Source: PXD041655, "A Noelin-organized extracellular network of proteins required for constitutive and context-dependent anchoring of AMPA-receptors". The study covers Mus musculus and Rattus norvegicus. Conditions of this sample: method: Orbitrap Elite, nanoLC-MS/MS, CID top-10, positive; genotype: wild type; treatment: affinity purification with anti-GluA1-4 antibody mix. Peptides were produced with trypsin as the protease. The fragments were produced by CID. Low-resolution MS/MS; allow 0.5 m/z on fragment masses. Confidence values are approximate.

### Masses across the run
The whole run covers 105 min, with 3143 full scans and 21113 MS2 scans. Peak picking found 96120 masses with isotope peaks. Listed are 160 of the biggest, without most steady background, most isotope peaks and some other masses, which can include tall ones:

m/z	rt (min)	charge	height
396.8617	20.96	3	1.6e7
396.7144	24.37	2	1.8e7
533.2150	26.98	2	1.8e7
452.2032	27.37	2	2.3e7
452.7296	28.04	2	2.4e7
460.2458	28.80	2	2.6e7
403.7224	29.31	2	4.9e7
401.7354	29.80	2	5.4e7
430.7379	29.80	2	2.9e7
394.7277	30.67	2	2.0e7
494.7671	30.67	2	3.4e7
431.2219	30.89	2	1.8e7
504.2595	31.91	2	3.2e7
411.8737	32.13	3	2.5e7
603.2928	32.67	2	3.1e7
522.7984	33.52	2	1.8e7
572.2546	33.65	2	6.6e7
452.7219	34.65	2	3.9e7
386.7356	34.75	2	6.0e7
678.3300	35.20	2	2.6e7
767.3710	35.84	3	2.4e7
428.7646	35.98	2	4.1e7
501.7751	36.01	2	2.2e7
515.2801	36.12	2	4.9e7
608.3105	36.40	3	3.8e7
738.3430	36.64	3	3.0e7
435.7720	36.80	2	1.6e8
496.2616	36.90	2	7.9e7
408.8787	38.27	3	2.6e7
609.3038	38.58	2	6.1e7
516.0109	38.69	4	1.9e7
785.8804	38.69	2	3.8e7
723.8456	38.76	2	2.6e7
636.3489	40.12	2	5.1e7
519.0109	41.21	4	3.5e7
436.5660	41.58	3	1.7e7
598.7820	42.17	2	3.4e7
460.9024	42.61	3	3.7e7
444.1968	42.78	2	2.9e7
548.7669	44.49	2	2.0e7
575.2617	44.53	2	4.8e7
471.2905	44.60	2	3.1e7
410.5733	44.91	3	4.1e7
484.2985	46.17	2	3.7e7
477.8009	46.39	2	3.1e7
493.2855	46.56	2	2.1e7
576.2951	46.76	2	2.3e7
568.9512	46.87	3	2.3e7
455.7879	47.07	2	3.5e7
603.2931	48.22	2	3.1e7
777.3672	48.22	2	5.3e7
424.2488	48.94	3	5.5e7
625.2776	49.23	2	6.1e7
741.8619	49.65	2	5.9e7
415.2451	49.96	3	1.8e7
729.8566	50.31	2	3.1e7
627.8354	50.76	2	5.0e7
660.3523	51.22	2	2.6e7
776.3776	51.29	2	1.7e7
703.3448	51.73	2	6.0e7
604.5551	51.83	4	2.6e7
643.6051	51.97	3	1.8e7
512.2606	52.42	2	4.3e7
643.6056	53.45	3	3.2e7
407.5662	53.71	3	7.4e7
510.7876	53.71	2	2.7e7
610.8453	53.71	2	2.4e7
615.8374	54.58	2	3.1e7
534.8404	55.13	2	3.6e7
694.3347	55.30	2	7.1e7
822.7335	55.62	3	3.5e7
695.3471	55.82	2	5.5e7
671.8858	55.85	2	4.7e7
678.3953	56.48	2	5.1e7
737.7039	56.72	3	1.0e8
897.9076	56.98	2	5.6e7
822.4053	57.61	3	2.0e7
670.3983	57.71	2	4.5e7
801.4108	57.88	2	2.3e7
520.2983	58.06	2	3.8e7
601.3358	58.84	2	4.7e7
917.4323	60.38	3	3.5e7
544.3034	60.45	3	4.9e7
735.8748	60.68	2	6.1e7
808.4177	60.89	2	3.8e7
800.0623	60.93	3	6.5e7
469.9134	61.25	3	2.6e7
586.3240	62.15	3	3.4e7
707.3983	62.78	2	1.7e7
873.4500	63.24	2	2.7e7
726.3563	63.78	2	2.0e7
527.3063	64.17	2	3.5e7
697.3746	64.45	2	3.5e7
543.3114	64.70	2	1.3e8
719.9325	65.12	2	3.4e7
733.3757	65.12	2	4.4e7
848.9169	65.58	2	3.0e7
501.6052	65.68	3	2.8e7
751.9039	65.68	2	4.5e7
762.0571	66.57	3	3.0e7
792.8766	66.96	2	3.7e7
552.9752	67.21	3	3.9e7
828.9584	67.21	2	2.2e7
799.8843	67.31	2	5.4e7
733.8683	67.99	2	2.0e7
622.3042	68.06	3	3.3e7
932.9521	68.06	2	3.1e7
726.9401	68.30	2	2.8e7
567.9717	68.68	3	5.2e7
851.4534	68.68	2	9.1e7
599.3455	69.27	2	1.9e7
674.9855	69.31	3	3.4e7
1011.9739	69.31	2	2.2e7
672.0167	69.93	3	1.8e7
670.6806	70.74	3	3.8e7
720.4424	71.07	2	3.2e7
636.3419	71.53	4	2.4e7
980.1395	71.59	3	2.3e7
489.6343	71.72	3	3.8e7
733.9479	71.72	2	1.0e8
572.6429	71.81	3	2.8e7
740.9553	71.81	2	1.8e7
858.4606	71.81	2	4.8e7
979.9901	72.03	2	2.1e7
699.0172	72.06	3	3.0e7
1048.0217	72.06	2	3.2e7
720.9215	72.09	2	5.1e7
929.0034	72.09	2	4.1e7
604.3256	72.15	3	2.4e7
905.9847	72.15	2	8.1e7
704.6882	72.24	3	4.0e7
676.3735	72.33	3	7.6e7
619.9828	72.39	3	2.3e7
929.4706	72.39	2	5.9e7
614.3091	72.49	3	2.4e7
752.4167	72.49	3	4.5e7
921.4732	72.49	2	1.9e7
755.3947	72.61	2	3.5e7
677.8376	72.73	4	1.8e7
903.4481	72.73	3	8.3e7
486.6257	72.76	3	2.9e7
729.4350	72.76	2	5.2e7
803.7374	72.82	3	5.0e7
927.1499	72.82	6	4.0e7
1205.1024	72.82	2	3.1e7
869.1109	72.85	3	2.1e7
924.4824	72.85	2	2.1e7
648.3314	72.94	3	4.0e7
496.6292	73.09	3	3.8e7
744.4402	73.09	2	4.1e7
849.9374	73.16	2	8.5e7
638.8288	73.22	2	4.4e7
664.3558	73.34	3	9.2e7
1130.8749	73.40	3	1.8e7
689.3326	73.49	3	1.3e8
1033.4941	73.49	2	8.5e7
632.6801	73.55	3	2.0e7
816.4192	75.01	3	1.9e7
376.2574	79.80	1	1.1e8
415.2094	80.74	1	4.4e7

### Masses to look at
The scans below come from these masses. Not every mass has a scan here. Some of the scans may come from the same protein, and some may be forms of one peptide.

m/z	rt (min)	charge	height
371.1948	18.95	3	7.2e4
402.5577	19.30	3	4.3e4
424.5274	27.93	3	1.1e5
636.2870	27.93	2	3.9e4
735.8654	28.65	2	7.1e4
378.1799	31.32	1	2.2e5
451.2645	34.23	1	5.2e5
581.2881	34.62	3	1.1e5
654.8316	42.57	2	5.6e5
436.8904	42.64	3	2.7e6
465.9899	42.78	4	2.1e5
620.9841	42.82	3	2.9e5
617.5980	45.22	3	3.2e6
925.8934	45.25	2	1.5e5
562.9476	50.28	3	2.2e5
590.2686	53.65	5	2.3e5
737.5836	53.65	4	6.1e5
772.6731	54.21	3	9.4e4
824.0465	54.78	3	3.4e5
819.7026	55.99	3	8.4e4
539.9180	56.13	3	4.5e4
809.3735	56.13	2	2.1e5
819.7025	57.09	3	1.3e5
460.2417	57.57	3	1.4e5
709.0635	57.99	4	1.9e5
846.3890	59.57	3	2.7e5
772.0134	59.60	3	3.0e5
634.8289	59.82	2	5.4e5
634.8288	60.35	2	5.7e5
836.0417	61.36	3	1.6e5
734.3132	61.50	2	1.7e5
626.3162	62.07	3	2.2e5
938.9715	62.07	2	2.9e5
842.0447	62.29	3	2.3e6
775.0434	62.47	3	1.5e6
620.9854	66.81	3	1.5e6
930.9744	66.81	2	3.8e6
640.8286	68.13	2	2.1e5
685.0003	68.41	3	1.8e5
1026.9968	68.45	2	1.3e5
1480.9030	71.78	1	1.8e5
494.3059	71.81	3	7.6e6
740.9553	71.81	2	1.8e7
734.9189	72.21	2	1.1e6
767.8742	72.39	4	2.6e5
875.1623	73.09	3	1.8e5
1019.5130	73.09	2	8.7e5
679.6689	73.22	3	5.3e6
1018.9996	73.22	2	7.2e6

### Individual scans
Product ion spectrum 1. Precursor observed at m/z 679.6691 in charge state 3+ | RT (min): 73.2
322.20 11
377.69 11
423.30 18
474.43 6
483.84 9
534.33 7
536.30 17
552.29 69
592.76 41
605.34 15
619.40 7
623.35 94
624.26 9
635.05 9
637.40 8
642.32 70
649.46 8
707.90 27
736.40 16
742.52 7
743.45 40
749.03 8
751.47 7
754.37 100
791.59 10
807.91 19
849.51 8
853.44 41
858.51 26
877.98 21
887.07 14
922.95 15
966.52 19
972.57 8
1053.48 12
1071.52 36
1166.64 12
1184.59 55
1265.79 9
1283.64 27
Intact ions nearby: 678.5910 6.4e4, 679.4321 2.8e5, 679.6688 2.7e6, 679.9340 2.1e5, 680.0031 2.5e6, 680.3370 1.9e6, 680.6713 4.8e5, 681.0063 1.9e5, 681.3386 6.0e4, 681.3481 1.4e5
Best match: YTSALTYDGVLVMAETFR, 0.99
Annotation: 754.37 = y_6+ | 623.35 = y_5+ | 642.32 = b_12++ | 552.29 = y_4+ | 1184.59 = b_11+ | 592.76 = b_11++ | 853.44 = y_7+ | 743.45 = b_14++ | 1071.52 = b_10+ | 1283.64 = b_12+ | 707.90 = b_13++ | 858.51 = b_16++ | 877.98 = y_16-H2O++ | 807.91 = y_14++ or b_15++ | 966.52 = y_8+ | 423.30 = y_3+ | 536.30 = b_5+ | 736.40 = y_6-H2O+ | 922.95 = b_17-H2O++ | 605.34 = y_5-H2O+ | 887.07 = y_16++ | 1166.64 = b_11-H2O+ | 1053.48 = b_10-H2O+ | 322.20 = y_2+ | 377.69 = y_6++ | 483.84 = y_8++ | 624.26 = y_5+ 13C | 637.40 = b_6+ | 849.51 = b_16-H2O++ | 972.57 = b_9+ | 534.33 = y_4-H2O+ | 742.52 = y_13-H2O++ | 751.47 = y_13++

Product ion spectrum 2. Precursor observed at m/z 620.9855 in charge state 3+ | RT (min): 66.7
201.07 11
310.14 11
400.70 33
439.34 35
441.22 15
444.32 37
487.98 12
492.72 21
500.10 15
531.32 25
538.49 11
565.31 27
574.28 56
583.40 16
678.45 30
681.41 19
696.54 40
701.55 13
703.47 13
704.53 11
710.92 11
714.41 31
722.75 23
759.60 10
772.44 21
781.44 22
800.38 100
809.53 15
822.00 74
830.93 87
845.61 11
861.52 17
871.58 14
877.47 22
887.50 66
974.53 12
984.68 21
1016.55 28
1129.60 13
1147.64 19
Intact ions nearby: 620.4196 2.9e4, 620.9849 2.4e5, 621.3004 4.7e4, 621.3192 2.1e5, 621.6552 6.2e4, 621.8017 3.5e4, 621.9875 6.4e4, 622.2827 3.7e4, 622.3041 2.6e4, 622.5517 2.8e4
Best match: TVVVTTIMESPYVMYK, 0.99
Annotation: 800.38 = y_6+ | 830.93 = y_14++ | 887.50 = y_7+ | 574.28 = y_9++ | 696.54 = b_7-H2O+ | 444.32 = y_7++ | 400.70 = y_6++ | 714.41 = b_7+ | 1016.55 = y_8+ | 565.31 = y_9-H2O++ | 531.32 = b_10++ | 781.44 = y_13++ | 772.44 = y_13-H2O++ | 681.41 = y_11++ | 1147.64 = y_9+ | 583.40 = b_6-H2O+ | 441.22 = y_3+ | 871.58 = y_15-H2O++ | 703.47 = y_5+ | 974.53 = b_9+ | 487.98 = b_9++ | 310.14 = y_2+ | 845.61 = b_8+ | 710.92 = b_13++ | 201.07 = b_2+

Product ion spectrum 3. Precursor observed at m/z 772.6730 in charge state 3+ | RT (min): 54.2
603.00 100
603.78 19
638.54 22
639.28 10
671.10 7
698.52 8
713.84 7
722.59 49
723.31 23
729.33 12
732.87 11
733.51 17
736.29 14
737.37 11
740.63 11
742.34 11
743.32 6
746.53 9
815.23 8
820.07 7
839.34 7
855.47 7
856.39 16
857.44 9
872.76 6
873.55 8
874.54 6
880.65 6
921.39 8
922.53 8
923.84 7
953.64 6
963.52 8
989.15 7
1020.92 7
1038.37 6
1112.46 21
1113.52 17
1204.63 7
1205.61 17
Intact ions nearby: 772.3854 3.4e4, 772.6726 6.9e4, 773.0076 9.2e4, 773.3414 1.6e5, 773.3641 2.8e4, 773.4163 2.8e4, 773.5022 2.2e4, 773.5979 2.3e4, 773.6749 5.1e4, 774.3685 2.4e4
Best match: GNAGDC[+57.0215]LANPAAPWGQGIDM[+15.9949]ER, 0.90
Annotation: 603.00 = y_10++ | 722.59 = y_13++ | 638.54 = y_11++ | 1112.46 = b_12+ | 1113.52 = b_12+ 13C | 856.39 = b_9-NH3+ | 736.29 = y_6+ | 742.34 = b_8-NH3+ | 857.44 = b_9-NH3+ 13C | 921.39 = y_8+ | 698.52 = b_14++ | 1204.63 = y_10+ | 855.47 = b_9-H2O+ | 743.32 = b_8-NH3+ 13C

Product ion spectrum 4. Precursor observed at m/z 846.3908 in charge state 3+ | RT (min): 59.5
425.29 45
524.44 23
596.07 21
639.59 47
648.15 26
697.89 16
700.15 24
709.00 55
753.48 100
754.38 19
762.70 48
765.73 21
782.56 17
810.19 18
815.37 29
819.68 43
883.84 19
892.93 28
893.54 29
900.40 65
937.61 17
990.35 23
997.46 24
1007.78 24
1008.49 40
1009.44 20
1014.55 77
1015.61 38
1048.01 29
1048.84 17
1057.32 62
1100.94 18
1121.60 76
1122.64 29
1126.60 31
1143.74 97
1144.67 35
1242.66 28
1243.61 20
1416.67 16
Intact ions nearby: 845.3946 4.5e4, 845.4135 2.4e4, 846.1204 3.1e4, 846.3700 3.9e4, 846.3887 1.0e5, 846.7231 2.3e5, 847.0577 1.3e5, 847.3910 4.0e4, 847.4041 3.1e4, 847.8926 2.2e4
Best match: AGQNGWHVSAIC[+71.0371]VENFNDVSYR, 0.90
Annotation: 753.48 = y_6+ | 1143.74 = y_9+ | 1014.55 = y_8+ | 1121.60 = b_11+ | 900.40 = y_7+ | 1057.32 = b_19++ | 709.00 = y_11++ | 762.70 = b_14++ | 639.59 = y_5+ or b_12-H2O++ | 425.29 = y_3+ | 819.68 = b_15++ | 1008.49 = b_10+ | 1015.61 = y_8+ 13C | 1144.67 = y_9+ 13C | 1048.01 = b_19-H2O++ | 1122.64 = b_11+ 13C | 892.93 = b_16++ | 1242.66 = y_10+ | 1007.78 = b_18++ | 997.46 = y_8-NH3+ | 524.44 = y_4+ | 765.73 = y_12++ | 1009.44 = b_10+ 13C | 1243.61 = y_10+ 13C | 754.38 = y_6+ 13C | 1100.94 = b_20++ | 937.61 = b_9+ | 1416.67 = y_11+ | 697.89 = b_13++

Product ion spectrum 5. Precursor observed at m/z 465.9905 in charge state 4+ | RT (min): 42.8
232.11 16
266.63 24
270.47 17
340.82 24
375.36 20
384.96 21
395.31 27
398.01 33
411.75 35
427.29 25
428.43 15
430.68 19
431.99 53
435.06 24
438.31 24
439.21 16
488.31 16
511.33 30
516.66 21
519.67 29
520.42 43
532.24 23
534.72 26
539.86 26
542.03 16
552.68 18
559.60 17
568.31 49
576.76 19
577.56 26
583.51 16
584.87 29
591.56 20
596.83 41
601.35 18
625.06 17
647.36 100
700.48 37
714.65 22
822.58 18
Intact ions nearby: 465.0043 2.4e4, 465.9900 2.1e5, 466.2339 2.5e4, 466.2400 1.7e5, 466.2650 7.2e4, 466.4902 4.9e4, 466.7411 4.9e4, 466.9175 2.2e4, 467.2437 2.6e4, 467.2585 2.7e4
Best match: RIQGLTGNVQFDHYGR, 0.99
Annotation: 647.36 = y_5+ or y_11++ | 431.99 = y_11+++ | 568.31 = b_5+ or y_9++ | 596.83 = y_10++ | 411.75 = b_8-H2O++ | 398.01 = b_3+ or y_6++ | 511.33 = y_8++ | 395.31 = y_3+ | 534.72 = b_10++ | 427.29 = a_4+ | 438.31 = b_4-NH3+ | 266.63 = y_4++ | 532.24 = y_4+ | 232.11 = y_2+

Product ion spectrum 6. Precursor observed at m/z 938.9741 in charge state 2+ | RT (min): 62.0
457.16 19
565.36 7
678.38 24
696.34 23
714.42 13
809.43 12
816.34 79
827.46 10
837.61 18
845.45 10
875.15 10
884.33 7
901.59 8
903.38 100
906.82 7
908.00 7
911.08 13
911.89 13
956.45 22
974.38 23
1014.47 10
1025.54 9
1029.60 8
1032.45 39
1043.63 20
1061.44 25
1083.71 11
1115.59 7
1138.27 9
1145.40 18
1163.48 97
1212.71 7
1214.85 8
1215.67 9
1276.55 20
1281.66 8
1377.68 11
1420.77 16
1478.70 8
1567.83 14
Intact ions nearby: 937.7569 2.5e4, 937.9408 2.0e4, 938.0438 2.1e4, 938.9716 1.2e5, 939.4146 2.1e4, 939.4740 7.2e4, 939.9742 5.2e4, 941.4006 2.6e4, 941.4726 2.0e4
Compared with scan 2, the neutral mass is about 16.00 Da heavier. The peaks in common include scan 2's b_7+, b_8+ and b_9+. Moved by the same mass: scan 2's y_3+ to 457.16, y_6+ to 816.34, y_7+ to 903.38, y_8+ to 1032.45, y_9+ to 1163.48.
Best match: TVVVTTIMESPYVM[+15.9949]YK, 0.99
Annotation: 903.38 = y_7+ | 1163.48 = y_9+ | 816.34 = y_6+ | 1032.45 = y_8+ | 1061.44 = b_10+ | 696.34 = b_7-H2O+ | 974.38 = b_9+ | 956.45 = b_9-H2O+ | 1276.55 = y_10+ | 457.16 = y_3+ | 1145.40 = y_9-H2O+ | 1420.77 = b_13+ | 1567.83 = b_14+ | 714.42 = b_7+ | 1377.68 = y_11+ | 827.46 = b_8-H2O+ | 845.45 = b_8+ | 1014.47 = y_8-H2O+ | 1478.70 = y_12+

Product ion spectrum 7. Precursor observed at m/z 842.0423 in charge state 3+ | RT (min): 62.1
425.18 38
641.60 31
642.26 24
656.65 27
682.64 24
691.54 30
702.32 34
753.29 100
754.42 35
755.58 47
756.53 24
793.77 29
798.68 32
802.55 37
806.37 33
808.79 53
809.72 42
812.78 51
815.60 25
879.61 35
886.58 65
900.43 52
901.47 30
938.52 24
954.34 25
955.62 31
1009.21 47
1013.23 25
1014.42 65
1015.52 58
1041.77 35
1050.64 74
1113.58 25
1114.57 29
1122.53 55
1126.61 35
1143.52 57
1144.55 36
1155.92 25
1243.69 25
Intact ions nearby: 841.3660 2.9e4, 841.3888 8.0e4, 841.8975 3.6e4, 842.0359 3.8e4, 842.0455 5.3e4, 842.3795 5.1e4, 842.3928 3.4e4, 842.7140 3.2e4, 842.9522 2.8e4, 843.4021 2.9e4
Against scan 4, this peptide measures about 13.05 Da lighter. Recurring here: that scan's y_3+, y_6+, y_7+, y_8+ and y_9+. Moved by the same mass, divided by the ion's charge: that scan's b_13++ to 691.54, b_15++ to 812.78, b_16++ to 886.58, b_19++ to 1050.64.
Best match: AGQN[+0.9840]GWHVSAIC[+57.0215]VENFNDVSYR, 0.80; else AGQ[+0.9840]NGWHVSAIC[+57.0215]VENFNDVSYR, 0.05
Annotation (first sequence): 753.29 = y_6+ | 1050.64 = b_19++ | 886.58 = b_16++ | 1014.42 = y_8+ | 1143.52 = y_9+ | 1122.53 = b_11+ | 900.43 = y_7+ | 812.78 = b_15++ | 425.18 = y_3+ | 1144.55 = y_9+ 13C | 754.42 = y_6+ 13C | 955.62 = y_16++ | 641.60 = b_12++ | 691.54 = b_13++ | 901.47 = y_7+ 13C | 793.77 = y_13++ | 938.52 = b_9+

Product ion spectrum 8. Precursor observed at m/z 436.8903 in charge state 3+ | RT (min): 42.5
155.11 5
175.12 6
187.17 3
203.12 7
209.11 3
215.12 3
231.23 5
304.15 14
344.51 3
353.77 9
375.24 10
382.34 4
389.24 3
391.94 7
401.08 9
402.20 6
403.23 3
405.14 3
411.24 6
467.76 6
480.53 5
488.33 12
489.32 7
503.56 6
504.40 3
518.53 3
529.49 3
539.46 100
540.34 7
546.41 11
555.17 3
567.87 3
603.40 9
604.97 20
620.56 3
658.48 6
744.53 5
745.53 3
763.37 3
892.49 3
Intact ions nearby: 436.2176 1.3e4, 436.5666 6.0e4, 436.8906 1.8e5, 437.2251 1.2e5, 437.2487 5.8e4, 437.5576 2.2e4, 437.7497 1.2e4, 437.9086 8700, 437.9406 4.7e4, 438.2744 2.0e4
Best match: KFVIDC[+57.0215]EIER, 0.99
Annotation: 304.15 = y_2+ | 488.33 = b_4+ | 546.41 = y_4+ | 375.24 = b_3+ | 353.77 = y_5++ | 603.40 = b_5+ | 467.76 = y_7++ | 411.24 = y_6++ | 175.12 = y_1+ | 382.34 = b_6++ | 209.11 = y_3++ | 567.87 = b_9++ | 763.37 = b_6+ | 892.49 = b_7+

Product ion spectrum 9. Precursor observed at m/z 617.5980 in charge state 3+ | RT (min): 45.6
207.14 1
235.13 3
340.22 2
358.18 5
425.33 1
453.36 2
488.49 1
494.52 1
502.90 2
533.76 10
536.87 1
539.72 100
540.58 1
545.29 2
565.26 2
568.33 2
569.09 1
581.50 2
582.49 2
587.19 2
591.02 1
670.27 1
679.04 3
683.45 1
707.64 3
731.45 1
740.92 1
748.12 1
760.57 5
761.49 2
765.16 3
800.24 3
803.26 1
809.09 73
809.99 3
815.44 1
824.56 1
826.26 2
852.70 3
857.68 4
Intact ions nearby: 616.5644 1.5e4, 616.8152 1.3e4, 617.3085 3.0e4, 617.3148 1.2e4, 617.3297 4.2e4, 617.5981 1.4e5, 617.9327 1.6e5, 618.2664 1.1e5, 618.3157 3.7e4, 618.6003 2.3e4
Best match: FSPYEWHTEEPEDGK, 0.99
Annotation: 539.72 = y_13+++ | 809.09 = y_13++ | 533.76 = y_13-H2O+++ | 760.57 = y_12++ | 235.13 = b_2+ | 679.04 = y_11++

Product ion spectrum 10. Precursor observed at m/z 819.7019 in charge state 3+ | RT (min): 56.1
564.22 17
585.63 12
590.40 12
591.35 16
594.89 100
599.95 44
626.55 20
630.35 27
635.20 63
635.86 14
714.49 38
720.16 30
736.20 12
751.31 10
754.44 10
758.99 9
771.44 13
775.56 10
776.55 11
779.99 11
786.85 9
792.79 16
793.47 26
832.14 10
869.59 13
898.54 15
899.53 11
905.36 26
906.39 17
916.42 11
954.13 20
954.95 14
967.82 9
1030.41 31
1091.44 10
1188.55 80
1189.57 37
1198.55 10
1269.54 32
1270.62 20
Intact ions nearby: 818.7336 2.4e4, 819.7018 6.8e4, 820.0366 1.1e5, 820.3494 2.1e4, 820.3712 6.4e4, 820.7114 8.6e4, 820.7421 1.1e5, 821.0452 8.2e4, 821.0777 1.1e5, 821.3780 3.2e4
Best match: RGN[+0.9840]AGDC[+57.0215]LANPAAPWGQGIDMER, 0.60; else R[+0.9840]GNAGDC[+57.0215]LANPAAPWGQGIDMER, 0.15
Annotation (first sequence): 594.89 = y_10++ | 1188.55 = y_10+ | 635.20 = b_13++ | 599.95 = b_12++ | 714.49 = y_13++ | 1189.57 = y_10+ 13C | 1269.54 = b_13+ | 1030.41 = b_10+ | 720.16 = y_6+ | 630.35 = y_11++ | 905.36 = y_8+ | 1270.62 = b_13+ 13C | 564.22 = b_11++ | 906.39 = y_8+ 13C | 771.44 = y_14++ | 869.59 = b_17++ | 916.42 = b_9+ | 1198.55 = b_12+ | 1091.44 = y_9+

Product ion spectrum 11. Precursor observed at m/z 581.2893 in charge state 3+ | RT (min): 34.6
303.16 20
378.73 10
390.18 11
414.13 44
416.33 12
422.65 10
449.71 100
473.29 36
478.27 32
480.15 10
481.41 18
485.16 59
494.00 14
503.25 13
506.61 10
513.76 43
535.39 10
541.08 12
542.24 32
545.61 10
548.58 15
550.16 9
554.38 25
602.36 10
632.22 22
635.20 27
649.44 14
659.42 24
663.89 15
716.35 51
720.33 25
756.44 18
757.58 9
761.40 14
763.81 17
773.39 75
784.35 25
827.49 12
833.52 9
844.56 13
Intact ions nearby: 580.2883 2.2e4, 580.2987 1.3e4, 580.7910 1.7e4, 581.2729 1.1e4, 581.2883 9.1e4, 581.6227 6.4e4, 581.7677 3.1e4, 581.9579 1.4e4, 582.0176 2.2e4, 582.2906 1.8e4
Best match: DRAEAAAAAAAGGGEGLQR, 0.99
Annotation: 449.71 = b_10++ | 773.39 = y_8+ | 485.16 = b_11++ | 716.35 = y_7+ | 414.13 = b_9++ | 513.76 = b_12++ | 473.29 = y_4+ | 542.24 = b_13++ | 635.20 = b_15++ | 784.35 = b_18++ | 720.33 = b_17++ | 659.42 = y_6+ | 303.16 = y_2+ | 756.44 = b_8+ | 663.89 = b_16++ | 494.00 = y_11++ | 844.56 = y_9+ | 827.49 = b_9+ | 416.33 = y_3+ | 602.36 = y_5+ | 422.65 = y_9++ | 378.73 = b_8++ | 757.58 = b_8+ 13C

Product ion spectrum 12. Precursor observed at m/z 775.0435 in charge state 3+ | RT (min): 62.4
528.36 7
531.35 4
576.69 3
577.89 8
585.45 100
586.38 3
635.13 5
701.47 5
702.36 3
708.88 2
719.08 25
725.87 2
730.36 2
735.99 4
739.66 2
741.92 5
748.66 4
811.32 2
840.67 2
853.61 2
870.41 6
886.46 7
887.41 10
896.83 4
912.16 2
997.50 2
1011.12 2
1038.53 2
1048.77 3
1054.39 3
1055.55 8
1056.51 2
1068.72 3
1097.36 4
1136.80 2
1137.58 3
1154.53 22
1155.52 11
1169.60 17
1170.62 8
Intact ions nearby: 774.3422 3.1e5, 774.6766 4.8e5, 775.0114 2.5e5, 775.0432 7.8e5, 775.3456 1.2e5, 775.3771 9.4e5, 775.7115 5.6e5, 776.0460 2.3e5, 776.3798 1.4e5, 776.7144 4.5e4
Best match: MAAAATAGPGAGAGVPGAGGGGGAREGAR, 0.60
Annotation: 585.45 = y_14++ | 719.08 = b_19++ | 1154.53 = b_15+ | 1169.60 = y_14+ | 1155.52 = b_15+ 13C | 887.41 = y_10+ | 1055.55 = b_14+ | 1170.62 = y_14+ 13C | 577.89 = b_15++ | 1011.12 = b_26++ | 997.50 = y_12-H2O+ | 1056.51 = b_14+ 13C

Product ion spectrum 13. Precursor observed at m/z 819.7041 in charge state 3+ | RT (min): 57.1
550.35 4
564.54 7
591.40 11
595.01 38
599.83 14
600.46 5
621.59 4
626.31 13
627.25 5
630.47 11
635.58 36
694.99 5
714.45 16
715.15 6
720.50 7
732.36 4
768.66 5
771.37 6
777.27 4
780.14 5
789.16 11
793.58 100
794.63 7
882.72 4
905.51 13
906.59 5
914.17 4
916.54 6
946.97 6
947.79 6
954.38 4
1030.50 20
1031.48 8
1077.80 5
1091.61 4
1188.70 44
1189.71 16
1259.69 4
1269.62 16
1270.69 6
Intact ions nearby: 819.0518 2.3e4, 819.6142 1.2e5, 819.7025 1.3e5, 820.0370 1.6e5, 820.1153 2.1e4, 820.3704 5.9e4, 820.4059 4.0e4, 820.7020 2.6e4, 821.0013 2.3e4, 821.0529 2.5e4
Best match: RGN[+0.9840]AGDC[+57.0215]LANPAAPWGQGIDMER, 0.85; else R[+0.9840]GNAGDC[+57.0215]LANPAAPWGQGIDMER, 0.05
Annotation (first sequence): 1188.70 = y_10+ | 595.01 = y_10++ | 635.58 = b_13++ | 1030.50 = b_10+ | 1269.62 = b_13+ | 1189.71 = y_10+ 13C | 714.45 = y_13++ or b_7-H2O+ | 599.83 = b_12++ | 626.31 = b_13-H2O++ | 905.51 = y_8+ | 630.47 = y_11++ | 1031.48 = b_10+ 13C | 720.50 = y_6+ | 564.54 = b_11++ | 916.54 = b_9+ | 1270.69 = b_13+ 13C | 771.37 = y_14++ | 906.59 = y_8+ 13C | 1077.80 = b_21++ | 1091.61 = y_9+ | 732.36 = b_7+ | 550.35 = y_4+ | 1259.69 = y_11+

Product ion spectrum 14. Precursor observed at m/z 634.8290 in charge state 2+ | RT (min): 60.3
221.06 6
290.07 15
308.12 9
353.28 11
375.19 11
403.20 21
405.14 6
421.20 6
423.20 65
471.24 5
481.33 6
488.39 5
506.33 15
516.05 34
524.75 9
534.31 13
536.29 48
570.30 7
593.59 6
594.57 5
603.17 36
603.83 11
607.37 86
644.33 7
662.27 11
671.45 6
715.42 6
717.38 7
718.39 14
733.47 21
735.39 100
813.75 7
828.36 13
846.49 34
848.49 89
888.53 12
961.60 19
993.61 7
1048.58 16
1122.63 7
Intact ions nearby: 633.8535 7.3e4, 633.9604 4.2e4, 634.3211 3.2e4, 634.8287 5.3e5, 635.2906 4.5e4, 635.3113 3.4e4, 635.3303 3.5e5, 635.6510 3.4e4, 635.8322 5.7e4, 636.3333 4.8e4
Best match: GYSILQAIM[+15.9949]EK, 0.99
Annotation: 735.39 = y_6+ | 848.49 = y_7+ | 607.37 = y_5+ | 423.20 = y_3+ | 536.29 = y_4+ | 846.49 = b_8+ | 403.20 = b_4-H2O+ | 733.47 = b_7+ | 961.60 = y_8+ | 1048.58 = y_9+ | 506.33 = a_5+ | 290.07 = b_3-H2O+ | 718.39 = y_6-NH3+ | 828.36 = b_8-H2O+ | 534.31 = b_5+ | 662.27 = b_6+ | 524.75 = y_9++ | 308.12 = b_3+ | 644.33 = b_6-H2O+ | 717.38 = y_6-H2O+ | 993.61 = b_9+ | 1122.63 = b_10+ | 715.42 = b_7-H2O+ | 481.33 = y_8++ | 421.20 = b_4+ | 405.14 = y_3-H2O+ | 221.06 = b_2+

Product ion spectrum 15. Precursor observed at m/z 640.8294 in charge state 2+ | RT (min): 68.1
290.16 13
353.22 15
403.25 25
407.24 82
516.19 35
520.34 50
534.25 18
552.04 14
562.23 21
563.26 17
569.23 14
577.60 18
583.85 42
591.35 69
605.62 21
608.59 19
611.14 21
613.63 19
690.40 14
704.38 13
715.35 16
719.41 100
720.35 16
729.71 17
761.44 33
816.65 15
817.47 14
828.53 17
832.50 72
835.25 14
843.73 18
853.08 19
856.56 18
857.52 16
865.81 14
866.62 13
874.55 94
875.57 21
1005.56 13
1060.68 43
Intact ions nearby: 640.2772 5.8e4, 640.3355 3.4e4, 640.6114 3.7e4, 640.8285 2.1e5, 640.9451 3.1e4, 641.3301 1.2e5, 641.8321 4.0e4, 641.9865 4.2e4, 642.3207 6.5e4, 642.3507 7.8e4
Best match: GYS[+27.9949]ILQAIMEK, 0.80
Annotation: 719.41 = y_6+ | 874.55 = b_8+ | 407.24 = y_3+ | 832.50 = y_7+ | 591.35 = y_5+ | 520.34 = y_4+ | 1060.68 = y_9+ | 761.44 = b_7+ | 562.23 = b_5+ | 875.57 = b_8+ 13C | 856.56 = b_8-H2O+ | 720.35 = y_6+ 13C | 690.40 = b_6+ | 1005.56 = b_9+

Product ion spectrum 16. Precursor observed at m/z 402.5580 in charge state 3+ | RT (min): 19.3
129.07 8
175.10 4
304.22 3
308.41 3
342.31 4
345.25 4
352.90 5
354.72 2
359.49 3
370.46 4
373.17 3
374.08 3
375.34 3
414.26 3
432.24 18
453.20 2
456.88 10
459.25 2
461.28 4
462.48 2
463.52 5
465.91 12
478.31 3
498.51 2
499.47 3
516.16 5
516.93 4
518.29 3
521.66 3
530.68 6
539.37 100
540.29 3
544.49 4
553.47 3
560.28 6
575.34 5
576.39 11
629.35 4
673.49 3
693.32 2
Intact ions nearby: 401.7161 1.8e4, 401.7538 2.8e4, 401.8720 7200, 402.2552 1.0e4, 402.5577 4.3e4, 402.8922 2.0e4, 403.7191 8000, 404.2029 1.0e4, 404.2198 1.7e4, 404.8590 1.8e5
Best match: KFEQLKQER, 0.90
Annotation: 539.37 = y_8++ | 432.24 = y_3+ | 465.91 = y_7++ | 456.88 = y_7-H2O++ | 560.28 = y_4+ | 175.10 = y_1+ | 304.22 = y_2+ | 673.49 = y_5+

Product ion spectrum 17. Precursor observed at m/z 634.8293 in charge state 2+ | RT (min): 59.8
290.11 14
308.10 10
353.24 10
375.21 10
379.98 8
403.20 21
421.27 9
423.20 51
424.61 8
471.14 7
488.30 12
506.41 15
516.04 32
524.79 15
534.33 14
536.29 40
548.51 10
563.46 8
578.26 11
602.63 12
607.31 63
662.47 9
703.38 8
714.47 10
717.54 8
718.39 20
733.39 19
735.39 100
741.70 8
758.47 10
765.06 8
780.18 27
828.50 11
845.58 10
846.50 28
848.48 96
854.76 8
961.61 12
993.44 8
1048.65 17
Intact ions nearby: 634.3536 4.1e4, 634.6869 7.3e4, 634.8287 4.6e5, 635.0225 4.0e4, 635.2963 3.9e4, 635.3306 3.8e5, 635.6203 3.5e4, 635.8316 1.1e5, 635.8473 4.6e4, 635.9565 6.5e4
The same precursor as scan 14. Shared peaks include that scan's y_3+, y_4+, y_5+, y_6+, y_7+, y_8+, y_9+ and y_9++.
Best match: GYSILQAIM[+15.9949]EK, 0.99
Annotation: 735.39 = y_6+ | 848.48 = y_7+ | 607.31 = y_5+ | 423.20 = y_3+ | 536.29 = y_4+ | 516.04 = y_9-H2O++ | 846.50 = b_8+ | 403.20 = b_4-H2O+ | 718.39 = y_6-NH3+ | 733.39 = b_7+ | 1048.65 = y_9+ | 524.79 = y_9++ | 534.33 = b_5+ | 290.11 = b_3-H2O+ | 961.61 = y_8+ | 828.50 = b_8-H2O+ | 308.10 = b_3+ | 662.47 = b_6+ | 421.27 = b_4+ | 993.44 = b_9+

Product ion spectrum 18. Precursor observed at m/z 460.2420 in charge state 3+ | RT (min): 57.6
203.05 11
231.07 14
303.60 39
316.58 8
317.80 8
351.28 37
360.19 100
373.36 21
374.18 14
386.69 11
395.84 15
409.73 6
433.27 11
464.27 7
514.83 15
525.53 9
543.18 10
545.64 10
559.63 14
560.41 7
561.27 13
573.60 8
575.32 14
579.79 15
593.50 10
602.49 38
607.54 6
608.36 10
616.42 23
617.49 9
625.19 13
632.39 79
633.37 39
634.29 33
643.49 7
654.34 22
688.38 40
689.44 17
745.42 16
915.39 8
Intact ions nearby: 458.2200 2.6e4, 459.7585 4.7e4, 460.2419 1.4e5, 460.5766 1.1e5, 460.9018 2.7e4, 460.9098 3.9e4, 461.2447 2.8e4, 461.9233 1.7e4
Best match: GYHYIIAN[-17.0265]LGFK, 0.90
Annotation: 632.39 = y_6+ | 633.37 = y_6+ 13C | 351.28 = y_3+ | 373.36 = y_7++ | 745.42 = y_7+ | 514.83 = b_9++ | 579.79 = y_10++ | 561.27 = y_5+ | 203.05 = b_2-H2O+ | 543.18 = b_10++ | 316.58 = y_6++ | 915.39 = b_8+ | 464.27 = y_4+ | 409.73 = b_7++

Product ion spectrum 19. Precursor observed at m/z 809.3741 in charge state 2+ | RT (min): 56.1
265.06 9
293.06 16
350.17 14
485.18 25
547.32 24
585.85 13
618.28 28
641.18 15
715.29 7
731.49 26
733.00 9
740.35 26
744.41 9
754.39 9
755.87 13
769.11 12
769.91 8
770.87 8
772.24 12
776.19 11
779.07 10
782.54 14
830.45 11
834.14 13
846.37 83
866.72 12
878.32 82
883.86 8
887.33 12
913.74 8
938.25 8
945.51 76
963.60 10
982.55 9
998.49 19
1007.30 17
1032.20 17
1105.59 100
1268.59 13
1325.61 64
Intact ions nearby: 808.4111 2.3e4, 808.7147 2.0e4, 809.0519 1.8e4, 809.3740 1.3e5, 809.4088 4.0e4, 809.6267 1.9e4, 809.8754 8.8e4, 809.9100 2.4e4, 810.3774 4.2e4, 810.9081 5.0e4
Best match: YEGYC[+57.0215]VDLASEIAK, 0.99
Annotation: 1105.59 = y_10+ | 846.37 = y_8+ | 945.51 = y_9+ | 1325.61 = y_12+ | 618.28 = y_6+ | 731.49 = y_7+ | 485.18 = a_4+ | 547.32 = y_5+ | 293.06 = b_2+ | 350.17 = b_3+ | 1268.59 = y_11+ | 772.24 = b_6+ | 887.33 = b_7+ | 265.06 = a_2+ | 754.39 = b_6-H2O+

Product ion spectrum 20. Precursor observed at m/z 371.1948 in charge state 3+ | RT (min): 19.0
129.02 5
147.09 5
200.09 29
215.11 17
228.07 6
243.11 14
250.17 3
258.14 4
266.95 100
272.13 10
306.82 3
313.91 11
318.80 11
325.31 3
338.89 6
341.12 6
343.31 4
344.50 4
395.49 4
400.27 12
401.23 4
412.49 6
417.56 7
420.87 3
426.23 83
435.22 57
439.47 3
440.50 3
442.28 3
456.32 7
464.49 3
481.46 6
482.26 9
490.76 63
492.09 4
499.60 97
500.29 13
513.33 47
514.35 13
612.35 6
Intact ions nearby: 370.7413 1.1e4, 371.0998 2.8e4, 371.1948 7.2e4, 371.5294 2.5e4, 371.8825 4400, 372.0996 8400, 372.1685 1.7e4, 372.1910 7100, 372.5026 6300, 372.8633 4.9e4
Best match: LEEQISQHK, 0.98
Annotation: 499.60 = y_8++ | 426.23 = y_7-H2O++ | 490.76 = y_8-H2O++ | 435.22 = y_7++ | 215.11 = a_2+ | 243.11 = b_2+ | 500.29 = b_4+ | 482.26 = b_4-H2O+ or y_4-NH3+ | 612.35 = y_5+ | 147.09 = y_1+ | 250.17 = y_4++ | 306.82 = y_5++

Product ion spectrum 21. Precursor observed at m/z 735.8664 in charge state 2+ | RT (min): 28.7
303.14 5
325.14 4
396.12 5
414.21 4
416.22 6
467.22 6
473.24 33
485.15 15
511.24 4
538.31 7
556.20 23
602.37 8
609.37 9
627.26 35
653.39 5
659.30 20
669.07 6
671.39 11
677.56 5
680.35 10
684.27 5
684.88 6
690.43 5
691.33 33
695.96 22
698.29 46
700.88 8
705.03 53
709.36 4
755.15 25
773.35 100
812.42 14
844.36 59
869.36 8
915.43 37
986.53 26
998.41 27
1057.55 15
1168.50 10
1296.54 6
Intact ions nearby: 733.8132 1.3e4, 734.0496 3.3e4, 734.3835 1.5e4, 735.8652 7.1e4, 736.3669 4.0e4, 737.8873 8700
Relative to scan 11, this peptide measures about 271.13 Da lighter. Shared peaks include scan 11's y_2+, y_3+, y_4+, y_5+, y_6+, y_8+ and y_9+. Moved by the same mass: scan 11's b_8+ to 485.15 (b_6+ here), b_9+ to 556.20 (b_7+ here).
Best match: AEAAAAAAAGGGEGLQR, 0.99
Annotation: 773.35 = y_8+ | 844.36 = y_9+ | 698.29 = b_9+ | 915.43 = y_10+ | 627.26 = b_8+ | 473.24 = y_4+ | 691.33 = y_16-H2O++ | 998.41 = b_13+ | 986.53 = y_11+ | 556.20 = b_7+ | 659.30 = y_6+ | 1057.55 = y_12+ | 485.15 = b_6+ | 812.42 = b_11+ | 1168.50 = b_15+ | 680.35 = b_9-H2O+ | 609.37 = b_8-H2O+ | 602.37 = y_5+ | 869.36 = b_12+ | 538.31 = b_7-H2O+ | 1296.54 = b_16+ | 416.22 = y_3+ | 467.22 = b_6-H2O+ | 396.12 = b_5-H2O+ | 303.14 = y_2+ | 414.21 = b_5+ | 325.14 = b_4-H2O+

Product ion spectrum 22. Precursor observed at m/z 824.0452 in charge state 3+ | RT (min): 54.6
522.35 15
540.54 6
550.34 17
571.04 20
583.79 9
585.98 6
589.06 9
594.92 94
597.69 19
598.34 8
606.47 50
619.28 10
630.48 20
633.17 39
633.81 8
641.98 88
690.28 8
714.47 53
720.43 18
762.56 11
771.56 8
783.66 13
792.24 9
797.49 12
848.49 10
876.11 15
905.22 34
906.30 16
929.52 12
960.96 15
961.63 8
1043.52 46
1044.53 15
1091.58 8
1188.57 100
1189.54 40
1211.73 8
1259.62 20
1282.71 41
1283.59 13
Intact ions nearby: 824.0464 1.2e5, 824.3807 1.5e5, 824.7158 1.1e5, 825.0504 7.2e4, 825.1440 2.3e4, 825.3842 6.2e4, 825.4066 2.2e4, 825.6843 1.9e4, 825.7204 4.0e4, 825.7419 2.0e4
Best match: RGNAGDC[+71.0371]LANPAAPWGQGIDMER, 0.35
Annotation: 1188.57 = y_10+ | 594.92 = y_10++ | 641.98 = b_13++ | 714.47 = y_13++ | 606.47 = b_12++ | 1043.52 = b_10+ | 1282.71 = b_13+ | 1189.54 = y_10+ 13C | 571.04 = b_11++ | 1259.62 = y_11+ | 630.48 = y_11++ | 720.43 = y_6+ | 550.34 = y_4+ | 522.35 = b_10++ | 960.96 = b_19++ | 876.11 = b_17++ | 1044.53 = b_10+ 13C | 783.66 = b_15++ | 1283.59 = b_13+ 13C | 929.52 = b_9+ | 762.56 = y_14-H2O++ | 848.49 = y_7+ | 771.56 = y_14++ | 1211.73 = b_12+ | 690.28 = b_14++ | 1091.58 = y_9+ | 585.98 = y_10-H2O++

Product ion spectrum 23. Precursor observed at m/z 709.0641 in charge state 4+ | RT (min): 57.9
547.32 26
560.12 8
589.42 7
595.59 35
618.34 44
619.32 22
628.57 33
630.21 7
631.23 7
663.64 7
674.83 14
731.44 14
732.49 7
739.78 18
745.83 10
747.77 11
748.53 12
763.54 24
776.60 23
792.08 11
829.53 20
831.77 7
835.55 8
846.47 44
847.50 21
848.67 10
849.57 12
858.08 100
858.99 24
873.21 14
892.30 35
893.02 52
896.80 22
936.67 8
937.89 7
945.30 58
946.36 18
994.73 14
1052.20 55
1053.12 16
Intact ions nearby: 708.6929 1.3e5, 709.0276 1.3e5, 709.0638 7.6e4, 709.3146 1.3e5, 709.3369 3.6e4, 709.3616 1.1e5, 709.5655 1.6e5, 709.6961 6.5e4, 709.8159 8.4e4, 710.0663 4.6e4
Best match: NHEMFEGNDKYEGYC[+71.0371]VDLASEIAK, 0.35
Annotation: 858.08 = b_14++ | 945.30 = b_15++ | 1052.20 = b_17++ | 846.47 = y_8+ | 618.34 = y_6+ | 547.32 = y_5+ | 776.60 = b_13++ | 619.32 = y_6+ 13C | 847.50 = y_8+ 13C | 731.44 = y_7+ | 994.73 = b_16++ or y_17++ | 747.77 = b_12++ | 732.49 = y_7+ 13C

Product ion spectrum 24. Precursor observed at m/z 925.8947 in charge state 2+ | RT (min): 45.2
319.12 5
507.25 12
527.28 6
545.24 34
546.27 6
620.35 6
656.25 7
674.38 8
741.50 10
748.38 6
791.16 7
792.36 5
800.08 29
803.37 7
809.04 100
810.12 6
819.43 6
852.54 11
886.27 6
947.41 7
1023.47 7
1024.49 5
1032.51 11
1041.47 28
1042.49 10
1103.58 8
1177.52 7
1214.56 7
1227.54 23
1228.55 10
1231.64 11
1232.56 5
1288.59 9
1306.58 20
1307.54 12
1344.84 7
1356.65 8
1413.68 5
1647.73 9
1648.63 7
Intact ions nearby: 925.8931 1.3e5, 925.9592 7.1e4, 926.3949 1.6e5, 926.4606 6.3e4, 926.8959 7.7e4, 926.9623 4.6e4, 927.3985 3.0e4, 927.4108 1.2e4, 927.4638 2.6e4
Best match: FSPYEWHTEEPEDGK, 0.99
Annotation: 809.04 = y_13++ | 545.24 = y_5+ | 800.08 = y_13-H2O++ | 1041.47 = y_9+ | 1227.54 = y_10+ | 1306.58 = b_10+ | 1307.54 = b_10+ 13C | 852.54 = y_14++ | 1228.55 = y_10+ 13C | 1042.49 = y_9+ 13C | 1647.73 = b_13+ | 1288.59 = b_10-H2O+ | 674.38 = y_6+ | 1356.65 = y_11+ | 947.41 = b_7+ | 1023.47 = y_9-H2O+ | 803.37 = y_7+ | 656.25 = y_6-H2O+ | 1648.63 = b_13+ 13C | 1177.52 = b_9+ | 546.27 = y_5+ 13C | 527.28 = y_5-H2O+ | 886.27 = y_8-H2O+ | 319.12 = y_3+

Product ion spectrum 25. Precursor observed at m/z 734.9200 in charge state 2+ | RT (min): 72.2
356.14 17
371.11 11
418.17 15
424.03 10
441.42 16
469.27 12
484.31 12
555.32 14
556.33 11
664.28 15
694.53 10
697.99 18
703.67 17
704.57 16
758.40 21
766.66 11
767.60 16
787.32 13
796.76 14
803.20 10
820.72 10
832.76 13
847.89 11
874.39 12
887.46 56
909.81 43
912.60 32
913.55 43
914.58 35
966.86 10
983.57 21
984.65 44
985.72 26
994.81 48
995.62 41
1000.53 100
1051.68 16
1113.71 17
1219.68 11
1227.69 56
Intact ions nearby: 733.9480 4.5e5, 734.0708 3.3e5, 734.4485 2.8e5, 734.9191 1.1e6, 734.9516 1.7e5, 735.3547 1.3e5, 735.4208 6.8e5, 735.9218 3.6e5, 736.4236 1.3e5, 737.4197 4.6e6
Best match: LQNILEQIVS[+27.9949]VGK, 0.80
Annotation: 1000.53 = y_9+ | 1227.69 = y_11+ | 887.46 = y_8+ | 758.40 = y_7+ | 983.57 = y_9-NH3+ | 356.14 = b_3+ | 1113.71 = y_10+ | 1051.68 = b_9+ | 418.17 = y_4+ | 469.27 = b_4+

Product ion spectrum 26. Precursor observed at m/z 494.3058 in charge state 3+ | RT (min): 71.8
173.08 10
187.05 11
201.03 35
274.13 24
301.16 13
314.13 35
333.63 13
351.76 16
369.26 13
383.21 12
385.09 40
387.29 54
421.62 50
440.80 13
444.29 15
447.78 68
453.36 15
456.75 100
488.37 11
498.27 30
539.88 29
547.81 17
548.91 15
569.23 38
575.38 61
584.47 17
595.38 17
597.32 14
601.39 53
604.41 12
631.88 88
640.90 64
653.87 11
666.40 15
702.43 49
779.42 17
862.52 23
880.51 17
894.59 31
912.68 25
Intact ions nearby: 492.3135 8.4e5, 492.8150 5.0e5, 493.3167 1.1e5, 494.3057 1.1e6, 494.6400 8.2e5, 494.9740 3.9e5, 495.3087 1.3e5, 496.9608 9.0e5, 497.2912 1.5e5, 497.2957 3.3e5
Best match: AEIAIAPLTITLVR, 0.99
Annotation: 456.75 = y_8++ | 640.90 = y_12++ | 387.29 = y_3+ | 601.39 = y_5+ | 702.43 = y_6+ | 385.09 = b_4+ | 569.23 = b_6+ | 201.03 = b_2+ | 314.13 = b_3+ | 498.27 = b_5+ | 912.68 = y_8+ | 274.13 = y_2+ | 862.52 = b_9-H2O+ | 584.47 = y_11++ | 547.81 = b_11++ | 880.51 = b_9+ | 779.42 = b_8+ | 595.38 = b_12-H2O++ | 351.76 = y_6++ | 666.40 = b_7+ | 440.80 = b_9++ | 333.63 = b_7++ | 301.16 = y_5++ | 369.26 = y_3-H2O+ | 604.41 = b_12++ | 653.87 = b_13++ | 173.08 = a_2+

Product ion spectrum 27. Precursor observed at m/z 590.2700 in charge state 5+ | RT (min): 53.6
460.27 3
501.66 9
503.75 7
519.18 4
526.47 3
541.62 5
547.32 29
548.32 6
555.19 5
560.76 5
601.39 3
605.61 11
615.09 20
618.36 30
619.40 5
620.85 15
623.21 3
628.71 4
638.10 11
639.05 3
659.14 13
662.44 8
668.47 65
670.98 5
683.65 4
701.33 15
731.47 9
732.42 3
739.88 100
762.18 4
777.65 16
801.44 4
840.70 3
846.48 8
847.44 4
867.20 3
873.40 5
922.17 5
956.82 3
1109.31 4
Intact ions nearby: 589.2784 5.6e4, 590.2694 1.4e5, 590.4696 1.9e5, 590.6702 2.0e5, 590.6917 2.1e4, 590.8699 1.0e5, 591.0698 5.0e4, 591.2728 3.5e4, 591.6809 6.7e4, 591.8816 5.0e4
Against scan 19, the neutral mass is about 1329.58 Da heavier. Recurring here: scan 19's y_5+, y_6+, y_7+ and y_8+.
Best match: KNHEMFEGNDKYEGYC[+57.0215]VDLASEIAK, 0.99
Annotation: 739.88 = b_18+++ | 668.47 = b_16+++ | 618.36 = y_6+ | 547.32 = y_5+ | 615.09 = b_15+++ or y_16-H2O+++ | 777.65 = b_19+++ | 701.33 = b_17+++ | 659.14 = y_17+++ | 731.47 = y_7+ | 846.48 = y_8+ | 548.32 = y_5+ 13C | 619.40 = y_6+ 13C | 847.44 = y_8+ 13C | 732.42 = y_7+ 13C | 460.27 = y_4+ | 601.39 = y_6-NH3+ | 623.21 = b_5-NH3+

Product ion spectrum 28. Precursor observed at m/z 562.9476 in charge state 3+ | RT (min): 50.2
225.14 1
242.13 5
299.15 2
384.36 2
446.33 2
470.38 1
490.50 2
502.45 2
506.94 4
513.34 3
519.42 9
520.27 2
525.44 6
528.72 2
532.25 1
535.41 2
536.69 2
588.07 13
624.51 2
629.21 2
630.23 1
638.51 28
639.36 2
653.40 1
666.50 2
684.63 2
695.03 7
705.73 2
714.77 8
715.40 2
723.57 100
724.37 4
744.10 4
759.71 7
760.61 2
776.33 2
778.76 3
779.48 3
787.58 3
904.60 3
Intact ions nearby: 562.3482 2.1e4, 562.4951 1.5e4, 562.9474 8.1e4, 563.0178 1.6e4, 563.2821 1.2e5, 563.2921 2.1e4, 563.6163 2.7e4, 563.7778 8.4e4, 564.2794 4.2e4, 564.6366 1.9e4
Best match: IQGLTGNVQFD[-18.0106]HYGR, 0.85
Annotation: 723.57 = y_13++ | 638.51 = y_11++ | 588.07 = y_10++ | 519.42 = y_14-H2O+++ | 714.77 = y_13-NH3++ or y_13-H2O++ | 695.03 = y_12++ | 242.13 = b_2+ | 787.58 = y_14++ | 513.34 = b_5+ | 502.45 = y_8++ | 299.15 = b_3+ | 776.33 = y_6+

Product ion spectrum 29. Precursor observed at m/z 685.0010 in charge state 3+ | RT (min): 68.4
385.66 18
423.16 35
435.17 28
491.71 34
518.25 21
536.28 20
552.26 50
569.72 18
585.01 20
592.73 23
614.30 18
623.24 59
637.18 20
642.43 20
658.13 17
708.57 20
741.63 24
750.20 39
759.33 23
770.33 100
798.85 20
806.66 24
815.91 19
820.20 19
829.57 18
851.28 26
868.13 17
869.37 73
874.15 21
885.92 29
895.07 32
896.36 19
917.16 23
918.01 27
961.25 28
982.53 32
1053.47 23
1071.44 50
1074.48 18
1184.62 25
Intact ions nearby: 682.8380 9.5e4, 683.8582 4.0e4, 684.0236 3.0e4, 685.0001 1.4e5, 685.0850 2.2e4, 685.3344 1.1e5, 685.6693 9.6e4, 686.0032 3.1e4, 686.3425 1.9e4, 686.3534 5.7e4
Relative to scan 1, the neutral mass is about 16.00 Da heavier. Shared peaks include that scan's b_5+, b_6+, b_10+, b_11+, b_11++, b_12++, y_4+ and y_5+. Moved by the same mass, divided by the ion's charge: that scan's y_6+ to 770.33, y_6++ to 385.66, y_7+ to 869.37, y_8+ to 982.53, y_8++ to 491.71.
Best match: YTSALTYDGVLVM[+15.9949]AETFR, 0.99
Annotation: 770.33 = y_6+ | 869.37 = y_7+ | 623.24 = y_5+ | 552.26 = y_4+ | 1071.44 = b_10+ | 423.16 = b_4+ or y_3+ | 491.71 = y_8++ | 895.07 = y_16++ | 982.53 = y_8+ | 885.92 = y_16-H2O++ | 435.17 = y_7++ | 1184.62 = b_11+ | 1053.47 = b_10-H2O+ | 759.33 = y_13++ | 592.73 = b_11++ | 518.25 = b_5-H2O+ | 536.28 = b_5+ | 637.18 = b_6+ | 642.43 = b_12++ | 815.91 = y_14++ or b_15++ | 569.72 = y_10++ | 385.66 = y_6++

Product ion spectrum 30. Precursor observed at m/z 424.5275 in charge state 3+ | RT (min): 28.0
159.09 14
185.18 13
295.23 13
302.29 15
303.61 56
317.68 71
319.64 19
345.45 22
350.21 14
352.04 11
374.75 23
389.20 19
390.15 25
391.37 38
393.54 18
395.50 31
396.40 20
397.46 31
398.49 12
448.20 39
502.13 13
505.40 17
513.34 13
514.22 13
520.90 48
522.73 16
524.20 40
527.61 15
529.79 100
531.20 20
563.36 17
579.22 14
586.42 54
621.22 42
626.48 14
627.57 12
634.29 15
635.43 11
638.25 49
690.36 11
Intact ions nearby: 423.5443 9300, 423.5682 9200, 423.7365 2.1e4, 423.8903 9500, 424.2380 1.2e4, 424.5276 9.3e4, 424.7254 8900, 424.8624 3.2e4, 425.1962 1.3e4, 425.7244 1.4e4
Best match: KVGYWNDM[+15.9949]DK, 0.99
Annotation: 317.68 = b_5++ | 638.25 = y_5+ | 524.20 = y_4+ | 448.20 = b_4+ | 374.75 = b_6++ | 319.64 = y_5++ | 563.36 = b_9++ or y_9-H2O++ | 522.73 = y_8++ | 634.29 = b_5+ | 159.09 = immonium W

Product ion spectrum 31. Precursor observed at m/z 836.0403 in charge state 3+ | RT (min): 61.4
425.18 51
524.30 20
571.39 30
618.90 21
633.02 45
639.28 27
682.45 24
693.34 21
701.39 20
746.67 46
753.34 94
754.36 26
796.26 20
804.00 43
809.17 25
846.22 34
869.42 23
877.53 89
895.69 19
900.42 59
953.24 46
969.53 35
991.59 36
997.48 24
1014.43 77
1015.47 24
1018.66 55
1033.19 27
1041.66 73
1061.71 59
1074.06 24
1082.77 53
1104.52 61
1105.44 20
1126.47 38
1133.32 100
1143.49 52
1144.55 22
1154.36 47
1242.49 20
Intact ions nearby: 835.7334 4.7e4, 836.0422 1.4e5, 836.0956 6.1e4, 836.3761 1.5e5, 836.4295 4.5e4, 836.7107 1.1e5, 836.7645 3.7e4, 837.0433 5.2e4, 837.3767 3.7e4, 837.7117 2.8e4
Best match: AGQN[-17.0265]GWHVSAIC[+57.0215]VENFNDVSYR, 0.20; else AGQ[-17.0265]NGWHVSAIC[+57.0215]VENFNDVSYR, 0.15
Annotation (first sequence): 753.34 = y_6+ | 877.53 = b_16++ | 1014.43 = y_8+ | 1041.66 = b_19++ | 1104.52 = b_11+ | 900.42 = y_7+ | 1143.49 = y_9+ | 425.18 = y_3+ | 746.67 = b_14++ | 633.02 = b_12++ | 804.00 = b_15++ | 639.28 = y_5+ | 754.36 = y_6+ 13C | 682.45 = b_13++ | 1015.47 = y_8+ 13C | 997.48 = y_8-NH3+ | 1144.55 = y_9+ 13C | 1105.44 = b_11+ 13C | 524.30 = y_4+ | 1242.49 = y_10+

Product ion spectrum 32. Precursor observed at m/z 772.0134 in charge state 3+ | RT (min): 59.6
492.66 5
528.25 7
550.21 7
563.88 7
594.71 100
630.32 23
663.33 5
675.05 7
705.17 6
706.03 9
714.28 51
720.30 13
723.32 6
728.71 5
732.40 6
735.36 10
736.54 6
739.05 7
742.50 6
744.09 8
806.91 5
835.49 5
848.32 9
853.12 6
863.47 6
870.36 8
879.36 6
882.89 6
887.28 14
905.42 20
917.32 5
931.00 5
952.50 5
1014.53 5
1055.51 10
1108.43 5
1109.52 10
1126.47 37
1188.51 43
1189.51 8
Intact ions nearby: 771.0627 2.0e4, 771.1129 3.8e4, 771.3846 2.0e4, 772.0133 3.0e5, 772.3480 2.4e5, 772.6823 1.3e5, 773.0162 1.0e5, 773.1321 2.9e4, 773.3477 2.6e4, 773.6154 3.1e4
Best match: GNAGDC[+71.0371]LANPAAPWGQGIDMER, 0.35
Annotation: 594.71 = y_10++ | 714.28 = y_13++ | 1188.51 = y_10+ | 1126.47 = b_12+ | 630.32 = y_11++ | 905.42 = y_8+ | 887.28 = b_9+ | 720.30 = y_6+ | 1055.51 = b_11+ | 848.32 = y_7+ | 1189.51 = y_10+ 13C | 870.36 = b_9-NH3+ | 550.21 = y_4+ | 563.88 = b_12++ | 528.25 = b_11++ | 882.89 = b_18++ | 863.47 = y_16++ | 1108.43 = b_12-H2O+ | 806.91 = y_15++ | 663.33 = y_5+

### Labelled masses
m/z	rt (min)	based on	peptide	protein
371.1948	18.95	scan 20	LEEQISQHK	Dst
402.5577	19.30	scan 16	KFEQLKQER	a variant or close relative of Pabpc1
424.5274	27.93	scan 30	KVGYWNDM[+15.9949]DK	Gria4
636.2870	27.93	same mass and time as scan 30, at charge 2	KVGYWNDM[+15.9949]DK	Gria4
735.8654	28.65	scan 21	AEAAAAAAAGGGEGLQR	Adcy2
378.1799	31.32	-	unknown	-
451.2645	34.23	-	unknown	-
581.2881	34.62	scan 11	DRAEAAAAAAAGGGEGLQR	Adcy2
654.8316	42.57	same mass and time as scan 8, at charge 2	KFVIDC[+57.0215]EIER	Gria4
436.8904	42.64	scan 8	KFVIDC[+57.0215]EIER	Gria4
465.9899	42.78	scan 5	RIQGLTGNVQFDHYGR	Gria4
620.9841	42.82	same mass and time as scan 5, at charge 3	RIQGLTGNVQFDHYGR	Gria4
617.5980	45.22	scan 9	FSPYEWHTEEPEDGK	Gria4
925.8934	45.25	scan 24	FSPYEWHTEEPEDGK	Gria4
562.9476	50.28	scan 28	IQGLTGNVQFD[-18.0106]HYGR	Gria4
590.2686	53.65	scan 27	KNHEMFEGNDKYEGYC[+57.0215]VDLASEIAK	Gria4
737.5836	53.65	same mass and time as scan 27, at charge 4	KNHEMFEGNDKYEGYC[+57.0215]VDLASEIAK	Gria4
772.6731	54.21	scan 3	GNAGDC[+57.0215]LANPAAPWGQGIDM[+15.9949]ER	Gria4
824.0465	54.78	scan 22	RGNAGDC[+71.0371]LANPAAPWGQGIDMER (only a guess)	Gria4, if the peptide is right
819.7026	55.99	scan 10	RGN[+0.9840]AGDC[+57.0215]LANPAAPWGQGIDMER (uncertain)	Gria4, if the peptide is right
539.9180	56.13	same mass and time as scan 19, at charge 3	YEGYC[+57.0215]VDLASEIAK	Gria4
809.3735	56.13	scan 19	YEGYC[+57.0215]VDLASEIAK	Gria4
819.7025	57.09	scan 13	RGN[+0.9840]AGDC[+57.0215]LANPAAPWGQGIDMER (site uncertain)	Gria4
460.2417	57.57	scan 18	GYHYIIAN[-17.0265]LGFK	Gria4
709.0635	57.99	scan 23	NHEMFEGNDKYEGYC[+71.0371]VDLASEIAK (only a guess)	Gria4, if the peptide is right
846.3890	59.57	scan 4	AGQNGWHVSAIC[+71.0371]VENFNDVSYR	Gria4
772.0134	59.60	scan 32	GNAGDC[+71.0371]LANPAAPWGQGIDMER (only a guess)	Gria4, if the peptide is right
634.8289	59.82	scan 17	GYSILQAIM[+15.9949]EK	Gria4
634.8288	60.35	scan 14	GYSILQAIM[+15.9949]EK	Gria4
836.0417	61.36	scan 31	AGQN[-17.0265]GWHVSAIC[+57.0215]VENFNDVSYR (only a guess)	Gria4, if the peptide is right
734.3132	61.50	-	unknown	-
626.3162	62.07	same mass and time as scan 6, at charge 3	TVVVTTIMESPYVM[+15.9949]YK	Gria4
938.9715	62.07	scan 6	TVVVTTIMESPYVM[+15.9949]YK	Gria4
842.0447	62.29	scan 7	AGQN[+0.9840]GWHVSAIC[+57.0215]VENFNDVSYR (site uncertain)	Gria4
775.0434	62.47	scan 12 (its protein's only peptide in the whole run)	MAAAATAGPGAGAGVPGAGGGGGAREGAR (uncertain)	Slc35e1, if the peptide is right (rests on one peptide)
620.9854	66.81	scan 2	TVVVTTIMESPYVMYK	Gria4
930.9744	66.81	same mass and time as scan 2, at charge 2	TVVVTTIMESPYVMYK	Gria4
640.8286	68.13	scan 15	GYS[+27.9949]ILQAIMEK (uncertain)	Gria4, if the peptide is right
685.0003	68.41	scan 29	YTSALTYDGVLVM[+15.9949]AETFR	Gria4
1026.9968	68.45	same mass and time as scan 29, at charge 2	YTSALTYDGVLVM[+15.9949]AETFR	Gria4
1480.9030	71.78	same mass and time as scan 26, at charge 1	AEIAIAPLTITLVR	Gria4
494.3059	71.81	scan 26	AEIAIAPLTITLVR	Gria4
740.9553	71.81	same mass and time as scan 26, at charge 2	AEIAIAPLTITLVR	Gria4
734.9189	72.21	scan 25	LQNILEQIVS[+27.9949]VGK (uncertain)	Gria4, if the peptide is right
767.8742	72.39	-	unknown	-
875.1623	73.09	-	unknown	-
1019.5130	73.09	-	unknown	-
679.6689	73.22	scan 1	YTSALTYDGVLVMAETFR	Gria4
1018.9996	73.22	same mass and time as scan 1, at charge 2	YTSALTYDGVLVMAETFR	Gria4

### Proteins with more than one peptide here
- Scans 1, 2, 3, 4, 5, 6, 7, 8, 9, 13, 14, 17, 18, 19, 24, 26, 27, 28, 29 and 30: 15 peptides of Glutamate receptor 4 (Gria4, Q9Z2W8). These scans cover residues 163-195, 208-217, 234-245, 296-313, 325-347, 353-368, 386-395, 416-456, 494-507 and 568-582 of its 902 residues. Scans 10, 15, 22, 23, 25, 31 and 32 may belong here too.
- Scans 11 and 21: 2 peptides of Adenylate cyclase type 2 (Adcy2, Q80TL1). These scans cover residues 9-27 of its 1090 residues.